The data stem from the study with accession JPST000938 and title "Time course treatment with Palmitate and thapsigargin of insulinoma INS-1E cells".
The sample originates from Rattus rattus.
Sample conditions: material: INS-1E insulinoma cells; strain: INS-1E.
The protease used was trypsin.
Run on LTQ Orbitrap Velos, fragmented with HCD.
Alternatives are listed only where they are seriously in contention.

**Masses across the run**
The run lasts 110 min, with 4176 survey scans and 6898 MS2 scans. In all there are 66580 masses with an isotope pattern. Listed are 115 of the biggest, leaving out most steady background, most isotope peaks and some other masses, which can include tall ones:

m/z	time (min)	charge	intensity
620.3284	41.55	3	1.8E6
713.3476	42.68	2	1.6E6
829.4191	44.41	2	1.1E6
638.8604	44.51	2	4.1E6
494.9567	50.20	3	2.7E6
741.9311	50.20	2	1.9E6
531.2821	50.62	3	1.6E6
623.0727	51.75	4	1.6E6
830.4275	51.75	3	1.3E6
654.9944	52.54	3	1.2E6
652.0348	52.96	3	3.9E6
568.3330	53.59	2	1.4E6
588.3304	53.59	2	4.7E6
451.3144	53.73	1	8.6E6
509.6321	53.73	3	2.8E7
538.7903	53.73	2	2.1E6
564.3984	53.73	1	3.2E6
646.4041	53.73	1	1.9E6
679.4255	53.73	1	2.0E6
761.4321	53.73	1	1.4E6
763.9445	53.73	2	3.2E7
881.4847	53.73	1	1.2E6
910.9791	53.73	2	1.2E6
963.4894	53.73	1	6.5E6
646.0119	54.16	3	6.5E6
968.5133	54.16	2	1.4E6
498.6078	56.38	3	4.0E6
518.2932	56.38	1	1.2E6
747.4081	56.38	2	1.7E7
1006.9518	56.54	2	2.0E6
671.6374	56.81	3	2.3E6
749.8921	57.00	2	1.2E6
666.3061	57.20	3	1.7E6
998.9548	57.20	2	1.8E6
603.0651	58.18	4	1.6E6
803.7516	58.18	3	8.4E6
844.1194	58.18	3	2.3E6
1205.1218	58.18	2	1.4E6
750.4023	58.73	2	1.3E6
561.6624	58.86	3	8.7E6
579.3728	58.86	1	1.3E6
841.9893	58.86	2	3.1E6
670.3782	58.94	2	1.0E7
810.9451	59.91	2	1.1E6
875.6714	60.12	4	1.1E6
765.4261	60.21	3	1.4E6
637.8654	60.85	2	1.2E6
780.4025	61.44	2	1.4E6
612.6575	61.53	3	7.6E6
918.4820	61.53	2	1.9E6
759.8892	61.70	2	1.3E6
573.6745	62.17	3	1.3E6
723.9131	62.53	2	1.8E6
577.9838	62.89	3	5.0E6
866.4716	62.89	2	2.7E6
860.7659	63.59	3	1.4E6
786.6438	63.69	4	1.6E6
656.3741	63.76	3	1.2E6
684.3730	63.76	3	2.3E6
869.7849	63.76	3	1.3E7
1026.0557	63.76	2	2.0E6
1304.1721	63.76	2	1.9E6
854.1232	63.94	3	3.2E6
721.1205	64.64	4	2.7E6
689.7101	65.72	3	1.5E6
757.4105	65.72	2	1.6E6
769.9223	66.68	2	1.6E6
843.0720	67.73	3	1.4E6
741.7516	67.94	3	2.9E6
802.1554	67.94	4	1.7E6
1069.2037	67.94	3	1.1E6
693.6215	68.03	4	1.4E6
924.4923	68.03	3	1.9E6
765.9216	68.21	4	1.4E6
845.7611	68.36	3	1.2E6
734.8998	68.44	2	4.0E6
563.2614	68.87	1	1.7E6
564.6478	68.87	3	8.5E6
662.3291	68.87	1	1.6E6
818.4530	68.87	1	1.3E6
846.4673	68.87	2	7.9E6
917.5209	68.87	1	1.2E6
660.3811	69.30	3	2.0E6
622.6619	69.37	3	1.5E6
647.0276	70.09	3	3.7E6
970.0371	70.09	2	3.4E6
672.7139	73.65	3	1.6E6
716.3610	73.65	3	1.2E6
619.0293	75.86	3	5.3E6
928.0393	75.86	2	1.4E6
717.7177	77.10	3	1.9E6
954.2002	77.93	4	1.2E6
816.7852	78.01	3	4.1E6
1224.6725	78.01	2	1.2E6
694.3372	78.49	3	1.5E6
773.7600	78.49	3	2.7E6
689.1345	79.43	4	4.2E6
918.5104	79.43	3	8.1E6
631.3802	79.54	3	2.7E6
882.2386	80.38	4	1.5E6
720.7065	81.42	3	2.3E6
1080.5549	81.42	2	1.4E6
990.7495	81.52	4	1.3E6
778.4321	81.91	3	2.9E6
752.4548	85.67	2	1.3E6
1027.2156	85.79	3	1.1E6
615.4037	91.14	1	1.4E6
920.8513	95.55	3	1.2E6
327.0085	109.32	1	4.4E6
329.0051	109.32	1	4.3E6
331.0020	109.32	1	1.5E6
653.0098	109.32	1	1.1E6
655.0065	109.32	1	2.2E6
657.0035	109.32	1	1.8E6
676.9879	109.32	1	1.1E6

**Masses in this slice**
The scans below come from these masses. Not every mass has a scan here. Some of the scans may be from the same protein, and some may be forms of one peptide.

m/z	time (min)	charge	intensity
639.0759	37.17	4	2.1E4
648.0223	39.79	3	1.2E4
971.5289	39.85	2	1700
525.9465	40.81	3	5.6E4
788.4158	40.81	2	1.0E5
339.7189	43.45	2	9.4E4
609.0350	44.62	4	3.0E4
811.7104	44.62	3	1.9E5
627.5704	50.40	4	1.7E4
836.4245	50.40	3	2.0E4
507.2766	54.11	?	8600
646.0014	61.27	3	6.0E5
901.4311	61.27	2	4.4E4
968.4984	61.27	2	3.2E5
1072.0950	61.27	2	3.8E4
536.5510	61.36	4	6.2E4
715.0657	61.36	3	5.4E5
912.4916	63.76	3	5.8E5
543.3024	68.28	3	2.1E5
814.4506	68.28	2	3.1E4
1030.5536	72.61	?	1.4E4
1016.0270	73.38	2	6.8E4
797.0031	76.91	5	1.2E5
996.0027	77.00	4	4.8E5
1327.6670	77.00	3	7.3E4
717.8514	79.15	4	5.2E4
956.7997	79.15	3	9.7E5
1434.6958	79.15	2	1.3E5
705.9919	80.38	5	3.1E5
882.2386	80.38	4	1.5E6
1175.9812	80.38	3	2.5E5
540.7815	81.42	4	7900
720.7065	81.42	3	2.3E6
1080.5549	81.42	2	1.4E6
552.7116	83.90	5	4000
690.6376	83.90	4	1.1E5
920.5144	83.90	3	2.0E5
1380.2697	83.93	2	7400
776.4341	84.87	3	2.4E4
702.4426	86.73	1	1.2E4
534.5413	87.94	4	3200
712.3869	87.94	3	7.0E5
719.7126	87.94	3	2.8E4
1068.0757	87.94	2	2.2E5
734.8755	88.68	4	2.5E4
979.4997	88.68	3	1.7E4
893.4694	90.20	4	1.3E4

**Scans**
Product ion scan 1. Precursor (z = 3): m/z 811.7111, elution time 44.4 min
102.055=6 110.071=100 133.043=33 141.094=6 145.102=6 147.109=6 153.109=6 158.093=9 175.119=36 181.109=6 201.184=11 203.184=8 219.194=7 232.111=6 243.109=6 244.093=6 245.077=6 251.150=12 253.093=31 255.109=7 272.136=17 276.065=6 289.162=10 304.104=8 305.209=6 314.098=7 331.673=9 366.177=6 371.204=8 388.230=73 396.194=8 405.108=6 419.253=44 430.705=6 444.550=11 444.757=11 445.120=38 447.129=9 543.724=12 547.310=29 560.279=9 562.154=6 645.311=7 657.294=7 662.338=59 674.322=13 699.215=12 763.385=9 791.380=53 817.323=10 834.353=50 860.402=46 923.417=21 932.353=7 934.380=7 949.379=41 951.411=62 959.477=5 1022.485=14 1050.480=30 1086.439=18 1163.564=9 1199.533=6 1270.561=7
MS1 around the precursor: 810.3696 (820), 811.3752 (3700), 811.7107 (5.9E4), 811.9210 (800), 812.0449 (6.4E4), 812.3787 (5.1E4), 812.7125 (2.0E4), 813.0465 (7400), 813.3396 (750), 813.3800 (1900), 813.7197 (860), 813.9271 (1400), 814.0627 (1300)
Ranked matches:
1) [+304.2054]-NQDEC[+57.0215]VIALHDC[+57.0215]NGDVNR (0.99)
Fragment annotation: 110.071 = immonium H; 388.230 = y3+; 951.411 = b5+; 662.338 = b3+; 791.380 = b4+; 834.353 = y7+; 419.253 = b1+; 949.379 = y8+; 175.119 = y1+; 133.043 = immonium C(cam); 253.093 = int. HD; 1050.480 = b6+; 547.310 = b2+; 923.417 = a5+; 1086.439 = y9+; 272.136 = y2-NH3+; 1022.485 = a6+; 674.322 = y6+; 543.724 = y9++; 251.150 = int. LH; 817.323 = y7-NH3+; 289.162 = y2+; 763.385 = a4+; 560.279 = y5+; 447.129 = int. DC[+57.0215]NG; 158.093 = y1-NH3+; 1163.564 = b7+; 371.204 = y3-NH3+; 645.311 = b3-NH3+; 932.353 = y8-NH3+; 1270.561 = y11+; 934.380 = b5-NH3+; 657.294 = y6-NH3+; 245.077 = int. DE; 366.177 = int. LHD; 276.065 = int. DC[+57.0215]; 244.093 = int. QD; 102.055 = immonium E; 405.108 = int. DEC[+57.0215]; 305.209 = whole tag; 1199.533 = y10+

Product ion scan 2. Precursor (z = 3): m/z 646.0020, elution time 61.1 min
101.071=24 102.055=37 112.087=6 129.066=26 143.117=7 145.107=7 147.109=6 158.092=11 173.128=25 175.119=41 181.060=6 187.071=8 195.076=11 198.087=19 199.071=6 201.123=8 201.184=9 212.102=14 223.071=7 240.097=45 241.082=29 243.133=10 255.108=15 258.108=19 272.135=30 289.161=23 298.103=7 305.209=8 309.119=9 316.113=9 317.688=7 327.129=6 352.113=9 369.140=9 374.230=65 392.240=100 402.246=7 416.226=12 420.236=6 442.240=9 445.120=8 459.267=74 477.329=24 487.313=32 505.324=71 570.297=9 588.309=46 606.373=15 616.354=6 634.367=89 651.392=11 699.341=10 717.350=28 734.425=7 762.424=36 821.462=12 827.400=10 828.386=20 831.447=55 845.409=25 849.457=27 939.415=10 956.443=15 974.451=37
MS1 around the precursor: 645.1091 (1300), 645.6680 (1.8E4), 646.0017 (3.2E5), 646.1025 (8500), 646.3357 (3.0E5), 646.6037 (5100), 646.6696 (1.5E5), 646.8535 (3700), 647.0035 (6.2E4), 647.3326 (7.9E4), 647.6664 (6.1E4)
Ranked matches:
1) [+304.2054]-SIEQSIEQEEGLNR (0.99)
Fragment annotation: 392.240 = b1+; 634.367 = b3+; 459.267 = y4+; 505.324 = b2+; 831.447 = b5-H2O+; 588.309 = y5+; 240.097 = int. EQ-H2O; 175.119 = y1+; 102.055 = immonium E; 974.451 = y8+; 762.424 = b4+; 487.313 = b2-H2O+; 272.135 = y2-NH3+; 717.350 = y6+; 849.457 = b5+; 845.409 = y7+; 173.128 = int. SI-CO; 477.329 = a2+; 101.071 = immonium Q; 289.161 = y2+; 828.386 = y7-NH3+; 258.108 = int. EQ; 606.373 = a3+; 956.443 = y8-H2O+; 821.462 = a5+; 158.092 = y1-NH3+; 827.400 = y7-H2O+; 243.133 = int. IE; 699.341 = y6-H2O+; 570.297 = y5-H2O+; 442.240 = y4-NH3+; 316.113 = int. EEG; 305.209 = whole tag; 187.071 = int. EG; 201.123 = int. SI; 402.246 = y3+; 298.103 = int. EEG-H2O; 734.425 = a4+; 616.354 = b3-H2O+; 112.087 = immonium R-NH3

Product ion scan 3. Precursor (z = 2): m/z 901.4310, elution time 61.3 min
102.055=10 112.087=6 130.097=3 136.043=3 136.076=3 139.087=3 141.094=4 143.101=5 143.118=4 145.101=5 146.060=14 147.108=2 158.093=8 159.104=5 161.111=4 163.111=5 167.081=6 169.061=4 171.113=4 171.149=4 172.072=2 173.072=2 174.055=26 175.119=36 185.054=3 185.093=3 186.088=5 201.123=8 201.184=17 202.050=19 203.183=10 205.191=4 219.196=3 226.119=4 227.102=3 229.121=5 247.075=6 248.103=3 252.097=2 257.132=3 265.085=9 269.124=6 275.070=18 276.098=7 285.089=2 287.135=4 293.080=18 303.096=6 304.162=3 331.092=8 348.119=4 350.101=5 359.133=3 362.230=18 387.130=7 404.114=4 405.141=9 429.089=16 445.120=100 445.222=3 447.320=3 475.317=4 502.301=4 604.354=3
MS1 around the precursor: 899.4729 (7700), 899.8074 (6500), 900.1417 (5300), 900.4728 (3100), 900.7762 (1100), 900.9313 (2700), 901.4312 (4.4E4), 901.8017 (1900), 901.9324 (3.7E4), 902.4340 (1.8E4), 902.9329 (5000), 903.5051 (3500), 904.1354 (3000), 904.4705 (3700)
Ranked matches: no peptide assigned

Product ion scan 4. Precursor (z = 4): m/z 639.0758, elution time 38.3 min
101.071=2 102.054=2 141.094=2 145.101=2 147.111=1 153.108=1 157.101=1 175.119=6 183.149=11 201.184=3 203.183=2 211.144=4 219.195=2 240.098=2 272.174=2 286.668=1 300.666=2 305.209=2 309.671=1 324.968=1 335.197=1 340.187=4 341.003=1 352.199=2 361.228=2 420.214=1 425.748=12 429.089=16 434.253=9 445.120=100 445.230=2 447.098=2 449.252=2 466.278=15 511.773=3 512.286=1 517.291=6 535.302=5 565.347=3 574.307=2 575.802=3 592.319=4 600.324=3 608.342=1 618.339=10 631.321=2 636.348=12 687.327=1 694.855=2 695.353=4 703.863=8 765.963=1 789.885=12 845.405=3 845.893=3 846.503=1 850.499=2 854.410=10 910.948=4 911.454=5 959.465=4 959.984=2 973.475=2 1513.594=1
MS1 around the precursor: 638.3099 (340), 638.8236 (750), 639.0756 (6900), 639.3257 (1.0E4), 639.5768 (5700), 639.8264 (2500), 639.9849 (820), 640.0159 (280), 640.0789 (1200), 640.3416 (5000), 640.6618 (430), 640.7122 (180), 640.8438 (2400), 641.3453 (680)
Ranked matches:
1) [+304.2054]-ETTPLEGDQQQGDERVPPPR (0.99)
Fragment annotation: 466.278 = y4+; 636.348 = b3+; 425.748 = y7++; 789.885 = y14++; 183.149 = int. PL-CO; 854.410 = y15++; 618.339 = b3-H2O+; 434.253 = b1+; 703.863 = y12++; 517.291 = b2-H2O+; 175.119 = y1+; 535.302 = b2+; 911.454 = y16++ isotope; 211.144 = int. PL; 695.353 = y12-NH3++; 910.948 = y16++; 959.465 = y17++; 340.187 = int. PLE; 845.893 = y15-NH3++; 511.773 = y9++; 575.802 = y10++; 565.347 = y5+; 845.405 = y15-H2O++; 352.199 = y3-NH3+; 361.228 = y6++; 102.054 = immonium E; 850.499 = y7+; 449.252 = y4-NH3+; 305.209 = whole tag; 694.855 = y12-H2O++; 101.071 = immonium Q; 631.321 = y11-NH3++; 272.174 = y2+

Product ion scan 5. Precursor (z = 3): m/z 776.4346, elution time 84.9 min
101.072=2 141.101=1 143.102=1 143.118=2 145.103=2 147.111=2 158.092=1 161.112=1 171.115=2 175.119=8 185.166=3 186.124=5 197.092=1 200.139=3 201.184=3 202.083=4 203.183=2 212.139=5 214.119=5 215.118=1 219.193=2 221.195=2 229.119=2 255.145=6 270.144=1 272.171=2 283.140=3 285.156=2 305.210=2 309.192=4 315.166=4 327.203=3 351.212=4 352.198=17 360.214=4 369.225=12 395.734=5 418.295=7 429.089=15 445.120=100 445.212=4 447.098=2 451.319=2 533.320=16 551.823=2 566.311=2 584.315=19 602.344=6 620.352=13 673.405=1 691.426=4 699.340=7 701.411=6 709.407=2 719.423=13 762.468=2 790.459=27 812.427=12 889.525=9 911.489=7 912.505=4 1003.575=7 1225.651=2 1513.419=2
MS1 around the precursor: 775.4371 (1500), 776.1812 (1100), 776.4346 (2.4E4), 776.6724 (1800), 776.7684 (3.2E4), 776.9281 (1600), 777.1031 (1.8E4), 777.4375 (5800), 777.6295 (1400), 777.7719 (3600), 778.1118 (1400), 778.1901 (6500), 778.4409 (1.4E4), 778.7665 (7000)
Ranked matches:
1) [+304.2054]-IDSVAVNVSNLVLDSQPPR (0.99)
Fragment annotation: 790.459 = b5+; 584.315 = y5+; 352.198 = y3-NH3+; 533.320 = b2+; 620.352 = b3+; 719.423 = b4+; 369.225 = y3+; 812.427 = y7+; 889.525 = b6+; 175.119 = y1+; 418.295 = b1+; 911.489 = y8+; 1003.575 = b7+; 699.340 = y6+; 255.145 = y2-NH3+; 602.344 = b3-H2O+; 701.411 = b4-H2O+; 214.119 = int. VN; 186.124 = int. VN-CO; 912.505 = y8+ isotope; 202.083 = int. SN; 315.166 = int. SNL; 351.212 = y3-H2O+; 691.426 = a4+; 327.203 = int. NLV; 305.210 = whole tag; 143.118 = int. VA-CO; 285.156 = int. AVN; 229.119 = int. LD; 171.115 = int. VA; 101.072 = immonium Q; 762.468 = a5+; 1225.651 = y11+; 566.311 = y5-H2O+; 272.171 = y2+; 158.092 = y1-NH3+; 215.118 = int. VN isotope

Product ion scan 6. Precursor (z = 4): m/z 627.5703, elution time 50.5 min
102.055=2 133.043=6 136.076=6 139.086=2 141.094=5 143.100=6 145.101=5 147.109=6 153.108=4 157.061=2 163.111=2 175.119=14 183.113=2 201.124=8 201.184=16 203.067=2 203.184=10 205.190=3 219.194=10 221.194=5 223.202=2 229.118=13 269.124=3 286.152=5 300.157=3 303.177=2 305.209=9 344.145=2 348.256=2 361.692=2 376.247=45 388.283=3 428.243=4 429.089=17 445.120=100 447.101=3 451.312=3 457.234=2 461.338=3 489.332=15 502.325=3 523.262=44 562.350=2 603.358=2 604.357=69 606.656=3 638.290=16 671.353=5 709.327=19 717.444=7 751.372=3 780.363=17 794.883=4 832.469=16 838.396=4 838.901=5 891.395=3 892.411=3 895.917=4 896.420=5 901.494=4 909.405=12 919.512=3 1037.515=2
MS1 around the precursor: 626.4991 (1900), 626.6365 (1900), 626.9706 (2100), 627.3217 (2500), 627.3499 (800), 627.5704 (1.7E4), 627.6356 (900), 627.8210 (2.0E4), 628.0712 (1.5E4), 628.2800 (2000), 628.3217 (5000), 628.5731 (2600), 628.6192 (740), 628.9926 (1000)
Ranked matches:
1) [+304.2054]-ALDLDSSC[+57.0215]K[+304.2054]EAADGYQR (0.99)
Fragment annotation: 604.357 = b3+; 376.247 = b1+; 523.262 = y4+; 709.327 = y6+; 780.363 = y7+; 638.290 = y5+; 832.469 = b5+; 489.332 = b2+; 175.119 = y1+; 229.118 = int. LD; 909.405 = y8+; 305.209 = whole tag; 201.124 = int. LD-CO; 717.444 = b4+; 133.043 = immonium C(cam); 136.076 = immonium Y; 896.420 = y13++ isotope; 286.152 = y2-NH3+; 838.901 = y12++ isotope; 671.353 = y9++; 901.494 = b6-H2O+; 895.917 = y13++; 838.396 = y12++; 794.883 = y11++; 461.338 = a2+; 751.372 = y10++; 891.395 = y8-H2O+; 919.512 = b6+; 892.411 = y8-H2O+ isotope; 562.350 = int. K[+304.2054]E; 303.177 = y2+; 102.055 = immonium E; 344.145 = int. DLD; 457.234 = int. LDLD; 348.256 = a1+; 203.067 = int. DS

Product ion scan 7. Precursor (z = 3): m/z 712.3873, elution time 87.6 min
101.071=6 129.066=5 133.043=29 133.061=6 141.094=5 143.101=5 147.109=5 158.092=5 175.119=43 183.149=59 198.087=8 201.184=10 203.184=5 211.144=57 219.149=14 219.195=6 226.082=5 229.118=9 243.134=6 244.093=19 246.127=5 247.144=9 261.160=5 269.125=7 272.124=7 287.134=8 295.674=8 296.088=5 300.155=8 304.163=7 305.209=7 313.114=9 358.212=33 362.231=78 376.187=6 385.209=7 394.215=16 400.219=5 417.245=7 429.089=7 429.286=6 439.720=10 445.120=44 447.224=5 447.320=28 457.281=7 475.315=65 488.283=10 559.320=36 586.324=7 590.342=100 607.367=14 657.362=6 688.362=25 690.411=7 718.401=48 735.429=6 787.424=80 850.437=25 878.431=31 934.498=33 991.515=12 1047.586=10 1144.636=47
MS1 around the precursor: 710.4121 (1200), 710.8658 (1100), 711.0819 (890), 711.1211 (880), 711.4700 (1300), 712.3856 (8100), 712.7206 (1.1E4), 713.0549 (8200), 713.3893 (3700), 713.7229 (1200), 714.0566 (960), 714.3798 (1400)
Ranked matches:
1) [+304.2054]-GIDQC[+57.0215]IPLFVEAALER (0.99)
Fragment annotation: 590.342 = b3+; 787.424 = y7+; 362.231 = b1+; 475.315 = b2+; 183.149 = int. IP-CO; 211.144 = int. IP; 718.401 = b4+; 1144.636 = y10+; 175.119 = y1+; 559.320 = y5+; 358.212 = int. PLF; 934.498 = y8+; 878.431 = b5+; 133.043 = immonium C(cam); 447.320 = a2+; 850.437 = a5+; 688.362 = y6+; 244.093 = int. DQ; 394.215 = y7++; 219.149 = int. FV-CO; 991.515 = b6+; 1047.586 = y9+; 488.283 = y4+; 247.144 = int. FV; 229.118 = int. ID; 287.134 = y2-NH3+; 300.155 = int. VEA; 272.124 = int. EAA; 690.411 = a4+; 457.281 = int. PLFV; 417.245 = y3+; 385.209 = y7-H2O++; 304.163 = y2+; 305.209 = whole tag; 586.324 = int. PLFVE; 657.362 = int. PLFVEA; 376.187 = int. FVE; 243.134 = int. LE; 101.071 = immonium Q; 400.219 = y3-NH3+; 158.092 = y1-NH3+; 447.224 = int. FVEA; 261.160 = int. LF

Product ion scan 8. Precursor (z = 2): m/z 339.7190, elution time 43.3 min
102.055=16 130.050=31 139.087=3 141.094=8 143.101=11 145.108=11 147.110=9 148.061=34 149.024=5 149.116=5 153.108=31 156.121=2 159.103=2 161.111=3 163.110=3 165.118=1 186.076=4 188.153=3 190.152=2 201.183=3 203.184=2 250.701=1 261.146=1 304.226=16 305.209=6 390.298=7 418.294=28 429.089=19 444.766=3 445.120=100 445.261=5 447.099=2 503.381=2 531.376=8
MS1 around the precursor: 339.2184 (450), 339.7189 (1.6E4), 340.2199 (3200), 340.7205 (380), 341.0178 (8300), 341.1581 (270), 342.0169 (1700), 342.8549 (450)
Ranked matches: no confident match

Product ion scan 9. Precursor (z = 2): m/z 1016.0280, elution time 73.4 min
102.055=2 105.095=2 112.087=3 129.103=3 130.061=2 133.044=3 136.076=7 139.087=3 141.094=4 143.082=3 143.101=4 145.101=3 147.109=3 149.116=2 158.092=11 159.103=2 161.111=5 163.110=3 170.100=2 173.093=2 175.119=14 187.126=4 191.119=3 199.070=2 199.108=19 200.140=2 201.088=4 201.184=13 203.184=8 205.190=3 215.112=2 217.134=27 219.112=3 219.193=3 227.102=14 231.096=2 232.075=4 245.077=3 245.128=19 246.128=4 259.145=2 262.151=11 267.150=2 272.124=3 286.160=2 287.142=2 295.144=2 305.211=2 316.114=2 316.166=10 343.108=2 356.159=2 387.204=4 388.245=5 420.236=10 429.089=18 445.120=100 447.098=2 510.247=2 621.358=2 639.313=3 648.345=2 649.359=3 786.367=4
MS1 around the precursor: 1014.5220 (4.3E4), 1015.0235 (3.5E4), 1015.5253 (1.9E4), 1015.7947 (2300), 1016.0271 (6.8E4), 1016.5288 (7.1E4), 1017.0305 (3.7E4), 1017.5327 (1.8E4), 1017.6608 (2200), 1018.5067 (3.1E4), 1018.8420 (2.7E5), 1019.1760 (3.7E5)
Ranked matches: no confident match

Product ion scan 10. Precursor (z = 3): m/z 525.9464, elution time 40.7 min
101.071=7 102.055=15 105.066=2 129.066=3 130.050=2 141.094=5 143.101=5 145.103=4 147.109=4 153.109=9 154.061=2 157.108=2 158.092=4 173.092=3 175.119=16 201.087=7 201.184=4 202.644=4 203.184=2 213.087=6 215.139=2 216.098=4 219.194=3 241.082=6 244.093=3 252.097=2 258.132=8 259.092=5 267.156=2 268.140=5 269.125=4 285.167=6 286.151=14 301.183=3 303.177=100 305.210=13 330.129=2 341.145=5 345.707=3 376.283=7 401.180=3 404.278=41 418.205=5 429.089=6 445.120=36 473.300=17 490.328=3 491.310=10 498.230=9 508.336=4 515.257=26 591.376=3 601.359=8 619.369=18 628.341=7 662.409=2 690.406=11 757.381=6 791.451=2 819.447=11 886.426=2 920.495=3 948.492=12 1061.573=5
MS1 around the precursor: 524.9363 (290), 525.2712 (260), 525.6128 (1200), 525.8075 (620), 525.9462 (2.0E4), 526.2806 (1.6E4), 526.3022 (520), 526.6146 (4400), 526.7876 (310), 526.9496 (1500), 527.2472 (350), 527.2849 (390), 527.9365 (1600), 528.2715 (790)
Ranked matches:
1) [+304.2054]-VSQAEEIPDQR (0.99)
Fragment annotation: 303.177 = y2+; 404.278 = b1+; 515.257 = y4+; 619.369 = b3+; 473.300 = b2-H2O+; 175.119 = y1+; 102.055 = immonium E; 286.151 = y2-NH3+; 305.210 = whole tag; 948.492 = b6+; 690.406 = b4+; 819.447 = b5+; 491.310 = b2+; 498.230 = y4-NH3+; 601.359 = b3-H2O+; 258.132 = y4++; 101.071 = immonium Q; 628.341 = y5+; 201.087 = int. AE; 376.283 = a1+; 213.087 = int. PD; 757.381 = y6+; 241.082 = int. EE-H2O; 285.167 = y2-H2O+; 418.205 = y3+; 341.145 = int. PDQ; 1061.573 = b7+; 259.092 = int. EE; 216.098 = int. SQ; 158.092 = y1-NH3+; 591.376 = a3+; 173.092 = int. AE-CO; 244.093 = int. DQ; 920.495 = a6+; 401.180 = y3-NH3+; 791.451 = a5+; 662.409 = a4+; 886.426 = y7+; 330.129 = int. AEE; 157.108 = y1-H2O+

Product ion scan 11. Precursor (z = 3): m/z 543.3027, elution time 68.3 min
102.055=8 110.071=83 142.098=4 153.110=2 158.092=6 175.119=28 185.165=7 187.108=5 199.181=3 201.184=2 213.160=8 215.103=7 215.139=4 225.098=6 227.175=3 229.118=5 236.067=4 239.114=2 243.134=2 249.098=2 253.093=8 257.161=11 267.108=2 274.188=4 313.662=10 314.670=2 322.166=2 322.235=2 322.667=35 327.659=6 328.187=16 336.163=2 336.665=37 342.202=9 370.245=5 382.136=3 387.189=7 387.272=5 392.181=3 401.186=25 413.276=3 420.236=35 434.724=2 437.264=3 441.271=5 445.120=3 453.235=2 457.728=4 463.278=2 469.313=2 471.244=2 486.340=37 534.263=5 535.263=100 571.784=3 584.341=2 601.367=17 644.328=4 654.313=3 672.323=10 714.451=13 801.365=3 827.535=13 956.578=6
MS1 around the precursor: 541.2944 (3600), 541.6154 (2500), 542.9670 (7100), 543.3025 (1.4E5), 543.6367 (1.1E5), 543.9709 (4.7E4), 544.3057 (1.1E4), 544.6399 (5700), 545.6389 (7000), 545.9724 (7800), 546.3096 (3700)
Ranked matches:
1) [+304.2054]-DDHELIDVLVR (0.99)
Fragment annotation: 535.263 = b2+; 110.071 = immonium H; 486.340 = y4+; 336.665 = b3++; 420.236 = b1+; 175.119 = y1+; 401.186 = b4++; 601.367 = y5+; 328.187 = int. IDV; 714.451 = y6+; 827.535 = y7+; 257.161 = y2-NH3+; 672.323 = b3+; 342.202 = int. LID; 213.160 = int. VL; 253.093 = int. DH; 102.055 = immonium E; 215.103 = int. DV; 185.165 = int. VL-CO; 327.659 = b3-H2O++; 956.578 = y8+; 158.092 = y1-NH3+; 225.098 = int. DH-CO; 370.245 = y3-NH3+; 441.271 = int. LIDV; 229.118 = int. ID; 387.272 = y3+; 187.108 = int. DV-CO; 215.139 = int. EL-CO; 457.728 = b5++; 644.328 = a3+; 274.188 = y2+; 382.136 = int. DHE; 571.784 = b7++; 199.181 = int. LI-CO; 392.181 = b4-H2O++; 801.365 = b4+; 227.175 = int. LI; 654.313 = b3-H2O+; 243.134 = int. EL; 267.108 = int. HE; 584.341 = y5-NH3+; 471.244 = int. ELID; 469.313 = y4-NH3+; 249.098 = int. HE-H2O; 239.114 = int. HE-CO

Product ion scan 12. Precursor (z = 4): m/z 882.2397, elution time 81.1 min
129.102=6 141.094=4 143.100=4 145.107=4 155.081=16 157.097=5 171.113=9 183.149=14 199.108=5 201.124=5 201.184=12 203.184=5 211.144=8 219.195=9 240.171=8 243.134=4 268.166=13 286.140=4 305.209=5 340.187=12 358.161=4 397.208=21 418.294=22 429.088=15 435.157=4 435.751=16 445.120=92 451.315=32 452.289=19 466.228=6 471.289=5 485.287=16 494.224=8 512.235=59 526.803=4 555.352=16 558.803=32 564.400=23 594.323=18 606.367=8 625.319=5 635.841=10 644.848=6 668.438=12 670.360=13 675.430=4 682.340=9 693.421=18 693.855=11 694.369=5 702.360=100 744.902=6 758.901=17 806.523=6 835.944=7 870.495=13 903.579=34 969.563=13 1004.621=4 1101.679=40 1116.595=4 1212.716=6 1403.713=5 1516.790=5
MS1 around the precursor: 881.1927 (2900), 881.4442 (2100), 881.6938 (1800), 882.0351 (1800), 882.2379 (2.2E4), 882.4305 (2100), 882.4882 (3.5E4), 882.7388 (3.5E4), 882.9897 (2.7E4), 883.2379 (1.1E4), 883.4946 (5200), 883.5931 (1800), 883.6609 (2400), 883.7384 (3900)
Ranked matches:
1) [+304.2054]-IHISDVM[+15.9949]ATDLPGLEDLGVQPTPLELK[+304.2054] (0.99)
Fragment annotation: 702.360 = b10++; 512.235 = int. PGLED; 1101.679 = y7+; 903.579 = y5+; 558.803 = b7++; 451.315 = y1+; 564.400 = y2+; 418.294 = b1+; 397.208 = int. PGLE; 452.289 = y5++; 594.323 = b8++; 758.901 = b11++; 155.081 = int. PG; 555.352 = b2+; 435.751 = b5++; 485.287 = b6++; 183.149 = int. LP-CO; 268.166 = int. LPG; 870.495 = b5+; 969.563 = b6+; 340.187 = int. PLE; 668.438 = b3+; 635.841 = b9-H2O++; 171.113 = int. GL; 211.144 = int. LP; 606.367 = y8-H2O++; 835.944 = b13++; 644.848 = b9++; 1212.716 = y8-NH3+; 806.523 = y4+; 129.102 = int. GV-CO; 199.108 = int. PT; 1403.713 = b10+; 201.124 = int. IS; 305.209 = whole tag; 1516.790 = b11+; 625.319 = int. PGLEDL; 157.097 = int. GV; 1116.595 = b7+; 243.134 = int. LE; 358.161 = int. LED; 286.140 = int. DLG; 435.157 = int. M[+15.9949]ATD; 675.430 = y3-H2O+; 1004.621 = y6+

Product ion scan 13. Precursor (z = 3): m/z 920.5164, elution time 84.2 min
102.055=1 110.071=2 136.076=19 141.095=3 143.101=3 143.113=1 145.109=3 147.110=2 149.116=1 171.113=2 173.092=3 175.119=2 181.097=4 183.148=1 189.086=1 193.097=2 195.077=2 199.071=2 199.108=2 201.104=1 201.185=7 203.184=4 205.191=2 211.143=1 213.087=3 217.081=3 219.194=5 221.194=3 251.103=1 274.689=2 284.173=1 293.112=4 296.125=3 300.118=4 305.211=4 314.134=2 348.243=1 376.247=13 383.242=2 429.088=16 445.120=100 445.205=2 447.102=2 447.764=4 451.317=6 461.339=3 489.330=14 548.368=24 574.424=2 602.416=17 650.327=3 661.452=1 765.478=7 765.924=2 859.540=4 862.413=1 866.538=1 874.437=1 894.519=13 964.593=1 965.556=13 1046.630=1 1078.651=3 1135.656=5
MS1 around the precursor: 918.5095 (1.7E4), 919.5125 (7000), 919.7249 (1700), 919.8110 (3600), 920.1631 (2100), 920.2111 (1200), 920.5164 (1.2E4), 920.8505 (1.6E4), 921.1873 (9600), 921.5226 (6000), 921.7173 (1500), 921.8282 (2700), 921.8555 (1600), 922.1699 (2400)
Ranked matches:
1) [+304.2054]-ALLYEAIGYSETAVDPTLPK[+304.2054] (0.99)
Fragment annotation: 548.368 = y2+; 136.076 = immonium Y; 602.416 = b3+; 489.330 = b2+; 376.247 = b1+; 965.556 = b6+; 894.519 = b5+; 765.478 = b4+; 451.317 = y1+; 1135.656 = b8+; 305.211 = whole tag; 461.339 = a2+; 296.125 = int. DPT-H2O; 274.689 = y2++; 314.134 = int. DPT; 574.424 = a3+; 661.452 = y3+; 102.055 = immonium E

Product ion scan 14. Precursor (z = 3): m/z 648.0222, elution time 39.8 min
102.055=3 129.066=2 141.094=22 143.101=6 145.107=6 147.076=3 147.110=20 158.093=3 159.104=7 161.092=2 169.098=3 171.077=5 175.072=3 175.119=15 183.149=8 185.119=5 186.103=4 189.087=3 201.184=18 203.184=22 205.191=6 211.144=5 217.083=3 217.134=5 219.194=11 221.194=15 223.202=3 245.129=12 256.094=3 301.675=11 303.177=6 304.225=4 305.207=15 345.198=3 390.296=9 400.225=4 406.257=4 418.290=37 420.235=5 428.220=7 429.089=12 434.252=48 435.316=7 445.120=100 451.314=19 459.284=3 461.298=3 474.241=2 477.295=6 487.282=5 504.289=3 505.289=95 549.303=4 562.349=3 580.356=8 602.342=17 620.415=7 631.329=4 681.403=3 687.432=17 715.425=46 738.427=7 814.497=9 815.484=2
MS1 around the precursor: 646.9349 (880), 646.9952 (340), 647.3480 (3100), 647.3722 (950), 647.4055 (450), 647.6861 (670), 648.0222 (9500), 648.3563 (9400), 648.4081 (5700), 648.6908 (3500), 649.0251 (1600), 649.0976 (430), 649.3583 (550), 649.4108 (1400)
Ranked matches:
1) [+304.2054]-EAPIVSSTDGTEK[+304.2054] (0.99)
Fragment annotation: 505.289 = b2+; 434.252 = b1+; 715.425 = b4+; 451.314 = y1+; 602.342 = b3+; 687.432 = a4+; 305.207 = whole tag; 814.497 = b5+; 580.356 = y2+; 738.427 = y4+; 477.295 = a2+; 487.282 = b2-H2O+; 406.257 = a1+; 562.349 = y2-H2O+; 102.055 = immonium E; 681.403 = y3+

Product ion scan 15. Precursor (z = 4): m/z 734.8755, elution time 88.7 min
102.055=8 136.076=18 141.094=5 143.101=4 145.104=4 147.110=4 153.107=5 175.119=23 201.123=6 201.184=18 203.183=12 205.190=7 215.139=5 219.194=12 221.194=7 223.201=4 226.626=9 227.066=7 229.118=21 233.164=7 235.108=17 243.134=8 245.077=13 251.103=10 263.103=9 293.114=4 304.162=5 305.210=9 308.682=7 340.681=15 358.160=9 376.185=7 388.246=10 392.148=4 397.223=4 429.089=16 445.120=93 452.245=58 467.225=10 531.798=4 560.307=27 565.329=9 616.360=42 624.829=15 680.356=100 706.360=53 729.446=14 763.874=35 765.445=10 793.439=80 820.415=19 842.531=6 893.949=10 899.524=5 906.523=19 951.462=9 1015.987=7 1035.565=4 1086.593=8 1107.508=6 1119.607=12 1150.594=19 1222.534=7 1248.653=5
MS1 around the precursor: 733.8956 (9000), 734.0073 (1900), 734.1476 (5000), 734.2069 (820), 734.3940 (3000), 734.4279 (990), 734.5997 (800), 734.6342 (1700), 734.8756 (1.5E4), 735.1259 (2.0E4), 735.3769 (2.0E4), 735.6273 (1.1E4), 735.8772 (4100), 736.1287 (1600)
Ranked matches:
1) [+304.2054]-M[+15.9949]LDLLEDFLDYEGYK[+304.2054]YER (0.99)
Fragment annotation: 680.356 = b3+; 793.439 = b4+; 452.245 = b1+; 706.360 = y8++; 616.360 = b3-CH4SO+; 763.874 = y9++; 560.307 = y6++; 175.119 = y1+; 229.118 = int. LD; 820.415 = y10++; 906.523 = b5+; 1150.594 = b7+; 136.076 = immonium Y; 235.108 = int. DF-CO; 624.829 = y7++; 729.446 = b4-CH4SO+; 245.077 = int. ED; 1119.607 = y6+; 893.949 = y11++; 765.445 = a4+; 467.225 = y3+; 263.103 = int. DF; 305.210 = whole tag; 565.329 = b2+; 951.462 = y12++; 358.160 = int. LED; 102.055 = immonium E; 243.134 = int. LE; 1086.593 = b7-CH4SO+; 376.185 = int. DFL; 1015.987 = y13++; 227.066 = int. ED-H2O; 201.123 = int. LD-CO; 842.531 = b5-CH4SO+; 1248.653 = y7+; 304.162 = y2+; 215.139 = int. LE-CO; 899.524 = y4+; 392.148 = int. EDF; 1035.565 = b6+; 531.798 = y5++; 293.114 = int. YE

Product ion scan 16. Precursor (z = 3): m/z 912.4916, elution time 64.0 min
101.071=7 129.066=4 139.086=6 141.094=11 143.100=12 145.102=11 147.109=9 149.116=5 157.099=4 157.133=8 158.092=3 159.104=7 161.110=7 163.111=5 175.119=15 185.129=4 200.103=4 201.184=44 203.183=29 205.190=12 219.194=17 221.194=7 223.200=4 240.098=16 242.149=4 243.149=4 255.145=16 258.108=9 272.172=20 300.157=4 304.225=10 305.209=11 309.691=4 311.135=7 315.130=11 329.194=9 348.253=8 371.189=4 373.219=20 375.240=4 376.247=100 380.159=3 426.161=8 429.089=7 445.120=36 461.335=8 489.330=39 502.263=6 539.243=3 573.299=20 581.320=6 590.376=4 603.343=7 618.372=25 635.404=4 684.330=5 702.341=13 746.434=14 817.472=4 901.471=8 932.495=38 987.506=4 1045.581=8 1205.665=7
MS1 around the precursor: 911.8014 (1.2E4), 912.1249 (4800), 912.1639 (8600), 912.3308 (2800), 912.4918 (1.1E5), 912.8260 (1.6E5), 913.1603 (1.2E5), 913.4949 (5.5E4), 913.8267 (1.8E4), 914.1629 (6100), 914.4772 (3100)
Ranked matches:
1) [+304.2054]-AIEQADLLQEDAK[+304.2054]EAETPR (0.99)
Fragment annotation: 376.247 = b1+; 489.330 = b2+; 932.495 = b6+; 618.372 = b3+; 272.172 = y2+; 573.299 = y5+; 373.219 = y3+; 240.098 = int. EQ-H2O; 255.145 = y2-NH3+; 175.119 = y1+; 746.434 = b4+; 702.341 = y6+; 305.209 = whole tag; 315.130 = int. QAD; 258.108 = int. EQ; 348.253 = a1+; 461.335 = a2+; 1045.581 = b7+; 603.343 = y8++; 101.071 = immonium Q; 1205.665 = y8+; 502.263 = y4+; 684.330 = y6-H2O+; 242.149 = int. LQ; 817.472 = b5+; 300.157 = int. ADL; 371.189 = int. IEQ; 590.376 = a3+; 200.103 = int. QA; 158.092 = y1-NH3+

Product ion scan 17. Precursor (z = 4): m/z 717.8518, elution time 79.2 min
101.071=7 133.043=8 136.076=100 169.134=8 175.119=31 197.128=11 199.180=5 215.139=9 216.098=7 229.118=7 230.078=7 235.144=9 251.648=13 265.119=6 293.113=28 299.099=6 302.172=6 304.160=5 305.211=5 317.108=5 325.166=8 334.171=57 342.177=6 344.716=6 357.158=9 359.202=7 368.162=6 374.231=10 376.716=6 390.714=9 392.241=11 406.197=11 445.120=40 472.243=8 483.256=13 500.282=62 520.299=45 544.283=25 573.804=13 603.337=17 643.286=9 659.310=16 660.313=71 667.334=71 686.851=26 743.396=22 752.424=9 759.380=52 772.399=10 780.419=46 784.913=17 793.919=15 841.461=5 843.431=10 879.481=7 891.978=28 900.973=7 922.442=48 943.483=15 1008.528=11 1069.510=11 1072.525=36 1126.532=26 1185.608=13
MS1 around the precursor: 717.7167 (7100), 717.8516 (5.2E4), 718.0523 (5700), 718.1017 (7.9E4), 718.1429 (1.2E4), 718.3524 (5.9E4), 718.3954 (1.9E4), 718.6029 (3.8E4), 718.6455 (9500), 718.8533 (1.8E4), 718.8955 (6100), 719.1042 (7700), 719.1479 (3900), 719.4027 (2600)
Ranked matches:
1) [+304.2054]-SQM[+15.9949]IYEIIDNSQGFYVC[+57.0215]PVER (0.99)
Fragment annotation: 136.076 = immonium Y; 660.313 = y5+; 667.334 = b3+; 500.282 = y4+; 759.380 = y6+; 922.442 = y7+; 780.419 = b4+; 520.299 = b2+; 1072.525 = b6+; 175.119 = y1+; 293.113 = int. YE; 1126.532 = y9+; 603.337 = b3-CH4SO+; 943.483 = b5+; 483.256 = y4-NH3+; 1185.608 = b7+; 392.241 = b1+; 197.128 = int. PV; 1069.510 = y8+; 1008.528 = b6-CH4SO+; 406.197 = int. IYE; 357.158 = int. VC[+57.0215]P; 643.286 = y5-NH3+; 752.424 = a4+; 133.043 = immonium C(cam); 169.134 = int. PV-CO; 230.078 = int. DN; 216.098 = int. SQ; 229.118 = int. ID; 879.481 = b5-CH4SO+; 101.071 = immonium Q; 368.162 = int. GFY; 265.119 = int. YE-CO; 299.099 = int. DNS-H2O; 304.160 = y2+; 305.211 = whole tag; 317.108 = int. DNS

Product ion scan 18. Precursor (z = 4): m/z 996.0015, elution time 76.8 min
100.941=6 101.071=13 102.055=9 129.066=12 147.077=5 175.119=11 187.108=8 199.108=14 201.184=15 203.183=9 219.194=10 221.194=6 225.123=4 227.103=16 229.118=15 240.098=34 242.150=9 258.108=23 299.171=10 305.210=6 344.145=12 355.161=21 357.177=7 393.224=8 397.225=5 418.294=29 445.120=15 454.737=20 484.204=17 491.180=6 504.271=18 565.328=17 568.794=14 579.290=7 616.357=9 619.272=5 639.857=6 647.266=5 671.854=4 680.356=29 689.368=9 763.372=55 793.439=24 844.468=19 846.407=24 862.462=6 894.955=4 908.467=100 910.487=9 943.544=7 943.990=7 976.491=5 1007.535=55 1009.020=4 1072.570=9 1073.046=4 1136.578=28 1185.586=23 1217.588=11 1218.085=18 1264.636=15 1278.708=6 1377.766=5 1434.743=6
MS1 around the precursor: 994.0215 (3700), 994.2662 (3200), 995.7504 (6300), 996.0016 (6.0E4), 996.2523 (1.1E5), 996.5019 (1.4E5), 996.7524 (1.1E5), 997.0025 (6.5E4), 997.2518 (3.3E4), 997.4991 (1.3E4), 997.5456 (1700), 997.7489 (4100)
Ranked matches:
1) [+304.2054]-LM[+15.9949]DLDVEQLGIPEQEYSC[+57.0215]VVK[+304.2054]M[+15.9949]PSGEFAR (0.99)
Fragment annotation: 908.467 = b5+; 763.372 = y7+; 1007.535 = b6+; 240.098 = int. EQ-H2O; 680.356 = b3+; 418.294 = b1+; 1136.578 = b7+; 793.439 = b4+; 846.407 = y8-CH4SO+; 1185.586 = y18-CH4SO++; 258.108 = int. EQ; 355.161 = int. PEQ; 844.468 = b5-CH4SO+; 1218.085 = y18++ isotope; 565.328 = b2+; 484.204 = int. PEQE; 227.103 = int. PE; 1264.636 = b8+; 229.118 = int. DL; 199.108 = int. PE-CO; 101.071 = immonium Q; 344.145 = int. DLD; 175.119 = y1+; 1217.588 = y18++; 299.171 = int. QLG; 616.357 = b3-CH4SO+; 1072.570 = b7-CH4SO+; 102.055 = immonium E; 242.150 = int. QL; 393.224 = y3+; 357.177 = int. VEQ; 943.544 = b6-CH4SO+; 579.290 = y5+; 491.180 = int. M[+15.9949]DLD; 305.210 = whole tag; 639.857 = y9-CH4SO++; 1434.743 = b10+; 1278.708 = y9-CH4SO+; 647.266 = int. PEQEY; 1377.766 = y10-CH4SO+; 671.854 = y9++

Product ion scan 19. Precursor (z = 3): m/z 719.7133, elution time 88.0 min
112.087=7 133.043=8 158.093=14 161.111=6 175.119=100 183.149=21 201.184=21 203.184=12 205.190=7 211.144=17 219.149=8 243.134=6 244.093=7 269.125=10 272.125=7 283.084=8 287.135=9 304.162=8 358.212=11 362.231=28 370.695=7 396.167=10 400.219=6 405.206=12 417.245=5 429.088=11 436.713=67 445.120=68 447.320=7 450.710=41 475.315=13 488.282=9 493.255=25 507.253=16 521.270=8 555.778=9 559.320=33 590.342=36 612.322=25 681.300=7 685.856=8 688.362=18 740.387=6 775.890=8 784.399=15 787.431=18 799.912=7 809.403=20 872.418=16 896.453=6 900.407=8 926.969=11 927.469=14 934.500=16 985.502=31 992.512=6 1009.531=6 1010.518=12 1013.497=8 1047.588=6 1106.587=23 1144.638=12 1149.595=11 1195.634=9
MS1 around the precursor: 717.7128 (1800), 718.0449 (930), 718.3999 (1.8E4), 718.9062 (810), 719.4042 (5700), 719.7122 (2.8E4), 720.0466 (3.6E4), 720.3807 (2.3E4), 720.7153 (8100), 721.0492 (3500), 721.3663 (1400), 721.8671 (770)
Against scan 7, the neutral mass is about 21.98 Da heavier. The peaks in common include scan 7's y3+, y4+, y5+, y6+, y7+, y8+, y9+ and y10+. Moved by the same mass: scan 7's b3+ to 612.322, b4+ to 740.387, b5+ to 900.407, b6+ to 1013.497.
Ranked matches:
1) [+304.2054]-GIDQC[+57.0215]IPLFVEAALER with a sodium ion in place of a proton (+21.982 Da) (unlocalised) (0.90)
Fragment annotation: 175.119 = y1+; 559.320 = y5+; 985.502 = a6+; 362.231 = b1+; 612.322 = b3+; 787.431 = y7+; 688.362 = y6+; 934.500 = y8+; 872.418 = a5+; 158.093 = y1-NH3+; 475.315 = b2+; 1144.638 = y10+; 358.212 = int. PLF; 287.135 = y2-NH3+; 488.282 = y4+; 900.407 = b5+; 133.043 = immonium C(cam); 304.162 = y2+; 1013.497 = b6+; 447.320 = a2+; 272.125 = int. EAA; 112.087 = immonium R-NH3; 400.219 = y3-NH3+; 1047.588 = y9+; 740.387 = b4+; 417.245 = y3+

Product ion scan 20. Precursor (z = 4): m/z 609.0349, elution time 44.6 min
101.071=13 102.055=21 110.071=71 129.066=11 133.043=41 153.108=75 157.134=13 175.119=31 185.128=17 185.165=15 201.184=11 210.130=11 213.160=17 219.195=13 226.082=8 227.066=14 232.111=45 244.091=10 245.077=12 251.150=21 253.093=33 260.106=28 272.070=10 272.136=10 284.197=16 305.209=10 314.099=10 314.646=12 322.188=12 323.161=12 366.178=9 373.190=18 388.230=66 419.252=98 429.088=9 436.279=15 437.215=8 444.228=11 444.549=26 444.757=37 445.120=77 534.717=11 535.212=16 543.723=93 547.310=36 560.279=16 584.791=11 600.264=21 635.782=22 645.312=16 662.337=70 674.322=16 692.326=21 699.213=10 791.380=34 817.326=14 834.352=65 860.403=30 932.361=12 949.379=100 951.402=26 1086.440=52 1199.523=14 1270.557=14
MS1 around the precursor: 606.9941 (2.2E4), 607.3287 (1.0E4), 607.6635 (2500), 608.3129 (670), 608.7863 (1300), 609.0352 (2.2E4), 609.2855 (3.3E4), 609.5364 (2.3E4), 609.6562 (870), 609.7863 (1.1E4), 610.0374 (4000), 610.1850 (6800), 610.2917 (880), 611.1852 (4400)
The same neutral mass as scan 1, at another charge and at about the same time. Shared peaks include scan 1's y5+, y6+, y7+, y8+, y9+, y9++, y10+ and y11+.
Ranked matches:
1) [+304.2054]-NQDEC[+57.0215]VIALHDC[+57.0215]NGDVNR (0.99)
Fragment annotation: 949.379 = y8+; 419.252 = b1+; 543.723 = y9++; 110.071 = immonium H; 662.337 = b3+; 388.230 = y3+; 834.352 = y7+; 1086.440 = y9+; 232.111 = int. C[+57.0215]V-CO; 133.043 = immonium C(cam); 547.310 = b2+; 791.380 = b4+; 253.093 = int. HD; 175.119 = y1+; 260.106 = int. C[+57.0215]V; 635.782 = y11++; 102.055 = immonium E; 600.264 = y10++; 692.326 = y12++; 251.150 = int. LH; 373.190 = int. C[+57.0215]VI; 185.128 = int. IA; 213.160 = int. VI; 645.312 = b3-NH3+; 674.322 = y6+; 560.279 = y5+; 284.197 = int. VIA; 535.212 = y9-NH3++; 185.165 = int. VI-CO; 1270.557 = y11+; 1199.523 = y10+; 227.066 = int. DE-H2O; 817.326 = y7-NH3+; 101.071 = immonium Q; 157.134 = int. IA-CO; 322.188 = int. ALH; 245.077 = int. DE; 932.361 = y8-NH3+; 444.228 = int. C[+57.0215]VIA; 534.717 = y9-H2O++; 272.136 = y2-NH3+; 244.091 = int. QD; 305.209 = whole tag; 366.178 = int. LHD; 437.215 = int. ALHD

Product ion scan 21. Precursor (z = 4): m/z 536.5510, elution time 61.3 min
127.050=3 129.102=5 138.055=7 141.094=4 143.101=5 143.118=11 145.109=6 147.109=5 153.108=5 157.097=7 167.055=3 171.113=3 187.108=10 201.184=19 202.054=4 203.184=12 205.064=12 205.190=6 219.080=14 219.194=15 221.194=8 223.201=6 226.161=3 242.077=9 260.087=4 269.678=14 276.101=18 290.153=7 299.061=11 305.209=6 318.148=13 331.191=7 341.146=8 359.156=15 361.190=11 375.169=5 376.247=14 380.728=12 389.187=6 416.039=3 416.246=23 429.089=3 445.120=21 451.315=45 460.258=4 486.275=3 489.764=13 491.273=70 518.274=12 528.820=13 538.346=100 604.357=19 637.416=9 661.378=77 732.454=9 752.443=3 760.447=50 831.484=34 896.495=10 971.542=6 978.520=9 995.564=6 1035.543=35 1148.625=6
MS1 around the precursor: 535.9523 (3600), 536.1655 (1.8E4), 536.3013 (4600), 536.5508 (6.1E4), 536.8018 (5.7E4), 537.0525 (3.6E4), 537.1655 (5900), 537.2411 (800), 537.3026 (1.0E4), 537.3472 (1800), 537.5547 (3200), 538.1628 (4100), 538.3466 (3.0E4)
Ranked matches:
1) [+304.2054]-ADIGVAM[+15.9949]GIVGSDVSK[+304.2054] (0.99)
Fragment annotation: 538.346 = y2+; 661.378 = b4+; 491.273 = b2+; 760.447 = b5+; 451.315 = y1+; 1035.543 = b8+; 831.484 = b6+; 604.357 = b3+; 276.101 = int. AM[+15.9949]G; 359.156 = int. VGSD; 376.247 = b1+; 269.678 = y2++; 219.080 = int. AM[+15.9949]; 318.148 = int. VAM[+15.9949]; 205.064 = int. M[+15.9949]G; 143.118 = int. IG-CO; 187.108 = int. VS; 896.495 = y6+; 732.454 = a5+; 242.077 = int. GSD-H2O; 978.520 = b7+; 637.416 = y3+; 157.097 = int. GV; 1148.625 = b9+; 971.542 = b8-CH4SO+; 389.187 = int. AM[+15.9949]GI; 995.564 = y7+; 305.209 = whole tag; 129.102 = int. GV-CO; 375.169 = int. GVAM[+15.9949]; 260.087 = int. GSD; 752.443 = y4+; 171.113 = int. IG; 226.161 = y1++

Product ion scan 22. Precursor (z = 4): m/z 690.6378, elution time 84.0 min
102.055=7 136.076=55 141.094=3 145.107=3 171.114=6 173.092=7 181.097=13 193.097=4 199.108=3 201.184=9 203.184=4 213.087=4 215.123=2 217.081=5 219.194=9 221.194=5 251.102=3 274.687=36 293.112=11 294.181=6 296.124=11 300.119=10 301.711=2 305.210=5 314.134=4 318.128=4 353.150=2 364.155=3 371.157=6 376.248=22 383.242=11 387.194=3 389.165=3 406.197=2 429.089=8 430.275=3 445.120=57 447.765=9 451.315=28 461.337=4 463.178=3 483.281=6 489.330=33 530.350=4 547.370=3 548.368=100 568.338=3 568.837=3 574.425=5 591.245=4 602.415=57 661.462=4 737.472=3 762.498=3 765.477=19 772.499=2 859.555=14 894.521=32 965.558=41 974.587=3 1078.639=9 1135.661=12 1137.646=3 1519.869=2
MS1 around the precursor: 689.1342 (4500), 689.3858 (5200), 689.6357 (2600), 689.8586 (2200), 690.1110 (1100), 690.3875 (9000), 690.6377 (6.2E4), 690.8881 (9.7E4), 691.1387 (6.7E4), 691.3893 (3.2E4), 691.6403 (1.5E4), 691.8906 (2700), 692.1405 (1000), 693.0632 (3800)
Same neutral mass as scan 13, at another charge and at about the same time. Shared peaks include that scan's b3+, b4+, b5+, b6+, b8+, y1+, y2+ and y2++.
Ranked matches:
1) [+304.2054]-ALLYEAIGYSETAVDPTLPK[+304.2054] (0.99)
Fragment annotation: 548.368 = y2+; 602.415 = b3+; 136.076 = immonium Y; 965.558 = b6+; 274.687 = y2++; 489.330 = b2+; 894.521 = b5+; 451.315 = y1+; 376.248 = b1+; 765.477 = b4+; 859.555 = y5+; 181.097 = int. PT-H2O; 1135.661 = b8+; 293.112 = int. YE; 296.124 = int. DPT-H2O; 300.119 = int. SET-H2O; 1078.639 = b7+; 102.055 = immonium E; 173.092 = int. TA; 171.114 = int. IG; 574.425 = a3+; 305.210 = whole tag; 217.081 = int. SE; 314.134 = int. DPT; 461.337 = a2+; 318.128 = int. SET; 213.087 = int. DP; 530.350 = y2-H2O+; 251.102 = int. YS; 389.165 = int. SETA; 199.108 = int. PT; 430.275 = y5++; 762.498 = y4+; 737.472 = a4+; 406.197 = int. LYE

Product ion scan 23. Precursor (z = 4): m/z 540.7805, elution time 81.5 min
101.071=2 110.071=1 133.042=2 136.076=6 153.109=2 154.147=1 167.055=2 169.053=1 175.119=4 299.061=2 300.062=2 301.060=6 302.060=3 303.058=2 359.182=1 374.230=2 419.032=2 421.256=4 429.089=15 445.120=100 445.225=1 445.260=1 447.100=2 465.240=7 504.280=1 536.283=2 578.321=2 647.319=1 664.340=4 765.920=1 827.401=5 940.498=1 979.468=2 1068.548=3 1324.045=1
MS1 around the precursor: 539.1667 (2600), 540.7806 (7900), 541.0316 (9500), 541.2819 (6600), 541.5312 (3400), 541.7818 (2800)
Ranked matches:
1) [+304.2054]-C[+57.0215]ITGDQLGALYQDFVR (0.99)
Fragment annotation: 465.240 = b1+; 136.076 = immonium Y; 827.401 = y6+; 175.119 = y1+; 664.340 = y5+; 421.256 = y3+; 1068.548 = y9+; 578.321 = b2+; 536.283 = y4+; 979.468 = b6+; 101.071 = immonium Q; 133.042 = immonium C(cam); 940.498 = y7+; 647.319 = y5-NH3+

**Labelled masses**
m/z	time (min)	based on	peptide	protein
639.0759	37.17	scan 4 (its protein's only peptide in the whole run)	[+304.2054]-ETTPLEGDQQQGDERVPPPR	Ybx2 (rests on one peptide)
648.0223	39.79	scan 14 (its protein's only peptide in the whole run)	[+304.2054]-EAPIVSSTDGTEK[+304.2054]	Slc25a33 (rests on one peptide)
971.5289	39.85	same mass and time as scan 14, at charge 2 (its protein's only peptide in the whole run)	[+304.2054]-EAPIVSSTDGTEK[+304.2054]	Slc25a33 (rests on one peptide)
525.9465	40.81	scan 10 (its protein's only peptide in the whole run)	[+304.2054]-VSQAEEIPDQR	Camsap1 (rests on one peptide)
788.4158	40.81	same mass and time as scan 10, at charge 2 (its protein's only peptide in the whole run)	[+304.2054]-VSQAEEIPDQR	Camsap1 (rests on one peptide)
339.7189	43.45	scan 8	unassigned	-
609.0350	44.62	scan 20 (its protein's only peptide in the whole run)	[+304.2054]-NQDEC[+57.0215]VIALHDC[+57.0215]NGDVNR	Ubap2l (rests on one peptide)
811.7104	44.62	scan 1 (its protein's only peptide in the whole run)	[+304.2054]-NQDEC[+57.0215]VIALHDC[+57.0215]NGDVNR	Ubap2l (rests on one peptide)
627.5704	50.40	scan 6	[+304.2054]-ALDLDSSC[+57.0215]K[+304.2054]EAADGYQR	Stip1
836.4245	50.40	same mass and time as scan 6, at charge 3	[+304.2054]-ALDLDSSC[+57.0215]K[+304.2054]EAADGYQR	Stip1
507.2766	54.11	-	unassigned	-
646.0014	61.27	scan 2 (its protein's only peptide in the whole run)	[+304.2054]-SIEQSIEQEEGLNR	Stx1a (rests on one peptide)
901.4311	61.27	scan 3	unassigned	-
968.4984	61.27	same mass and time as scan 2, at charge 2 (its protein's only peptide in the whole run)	[+304.2054]-SIEQSIEQEEGLNR	Stx1a (rests on one peptide)
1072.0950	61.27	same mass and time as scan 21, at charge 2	[+304.2054]-ADIGVAM[+15.9949]GIVGSDVSK[+304.2054]	Atp1a1
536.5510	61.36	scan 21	[+304.2054]-ADIGVAM[+15.9949]GIVGSDVSK[+304.2054]	Atp1a1
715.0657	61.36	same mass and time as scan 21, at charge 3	[+304.2054]-ADIGVAM[+15.9949]GIVGSDVSK[+304.2054]	Atp1a1
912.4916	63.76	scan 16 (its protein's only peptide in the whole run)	[+304.2054]-AIEQADLLQEDAK[+304.2054]EAETPR	Ap1s2 (rests on one peptide)
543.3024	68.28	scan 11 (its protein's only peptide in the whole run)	[+304.2054]-DDHELIDVLVR	Skic3 (rests on one peptide)
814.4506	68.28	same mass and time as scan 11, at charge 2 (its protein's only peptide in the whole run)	[+304.2054]-DDHELIDVLVR	Skic3 (rests on one peptide)
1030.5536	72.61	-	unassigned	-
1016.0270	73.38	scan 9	unassigned	-
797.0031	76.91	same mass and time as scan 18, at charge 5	[+304.2054]-LM[+15.9949]DLDVEQLGIPEQEYSC[+57.0215]VVK[+304.2054]M[+15.9949]PSGEFAR	Pcna
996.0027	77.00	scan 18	[+304.2054]-LM[+15.9949]DLDVEQLGIPEQEYSC[+57.0215]VVK[+304.2054]M[+15.9949]PSGEFAR	Pcna
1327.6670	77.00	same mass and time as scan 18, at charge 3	[+304.2054]-LM[+15.9949]DLDVEQLGIPEQEYSC[+57.0215]VVK[+304.2054]M[+15.9949]PSGEFAR	Pcna
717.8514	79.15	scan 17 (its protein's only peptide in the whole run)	[+304.2054]-SQM[+15.9949]IYEIIDNSQGFYVC[+57.0215]PVER	Psat1 (rests on one peptide)
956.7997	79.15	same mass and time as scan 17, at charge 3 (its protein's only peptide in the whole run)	[+304.2054]-SQM[+15.9949]IYEIIDNSQGFYVC[+57.0215]PVER	Psat1 (rests on one peptide)
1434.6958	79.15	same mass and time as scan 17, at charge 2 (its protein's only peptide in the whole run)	[+304.2054]-SQM[+15.9949]IYEIIDNSQGFYVC[+57.0215]PVER	Psat1 (rests on one peptide)
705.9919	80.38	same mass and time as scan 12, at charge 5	[+304.2054]-IHISDVM[+15.9949]ATDLPGLEDLGVQPTPLELK[+304.2054]	Ndufa9
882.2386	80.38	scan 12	[+304.2054]-IHISDVM[+15.9949]ATDLPGLEDLGVQPTPLELK[+304.2054]	Ndufa9
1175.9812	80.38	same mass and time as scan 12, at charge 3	[+304.2054]-IHISDVM[+15.9949]ATDLPGLEDLGVQPTPLELK[+304.2054]	Ndufa9
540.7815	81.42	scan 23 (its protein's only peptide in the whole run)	[+304.2054]-C[+57.0215]ITGDQLGALYQDFVR	Eno2 (rests on one peptide)
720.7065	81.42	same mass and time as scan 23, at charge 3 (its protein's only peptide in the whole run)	[+304.2054]-C[+57.0215]ITGDQLGALYQDFVR	Eno2 (rests on one peptide)
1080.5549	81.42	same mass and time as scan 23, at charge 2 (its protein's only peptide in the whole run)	[+304.2054]-C[+57.0215]ITGDQLGALYQDFVR	Eno2 (rests on one peptide)
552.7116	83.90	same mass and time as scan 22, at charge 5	[+304.2054]-ALLYEAIGYSETAVDPTLPK[+304.2054]	Vps13a
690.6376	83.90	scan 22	[+304.2054]-ALLYEAIGYSETAVDPTLPK[+304.2054]	Vps13a
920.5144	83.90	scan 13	[+304.2054]-ALLYEAIGYSETAVDPTLPK[+304.2054]	Vps13a
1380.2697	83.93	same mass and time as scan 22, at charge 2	[+304.2054]-ALLYEAIGYSETAVDPTLPK[+304.2054]	Vps13a
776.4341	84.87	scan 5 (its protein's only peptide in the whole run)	[+304.2054]-IDSVAVNVSNLVLDSQPPR	Otud6b (rests on one peptide)
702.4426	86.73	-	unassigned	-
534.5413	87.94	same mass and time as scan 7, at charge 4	[+304.2054]-GIDQC[+57.0215]IPLFVEAALER	Ipo7
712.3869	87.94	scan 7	[+304.2054]-GIDQC[+57.0215]IPLFVEAALER	Ipo7
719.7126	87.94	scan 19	[+304.2054]-GIDQC[+57.0215]IPLFVEAALER, carrying a sodium ion in place of a proton (+21.982 Da) at an undetermined site	Ipo7
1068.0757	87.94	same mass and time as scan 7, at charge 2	[+304.2054]-GIDQC[+57.0215]IPLFVEAALER	Ipo7
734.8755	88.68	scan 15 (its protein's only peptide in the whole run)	[+304.2054]-M[+15.9949]LDLLEDFLDYEGYK[+304.2054]YER	Chd3 (rests on one peptide)
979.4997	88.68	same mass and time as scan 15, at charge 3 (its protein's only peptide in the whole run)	[+304.2054]-M[+15.9949]LDLLEDFLDYEGYK[+304.2054]YER	Chd3 (rests on one peptide)
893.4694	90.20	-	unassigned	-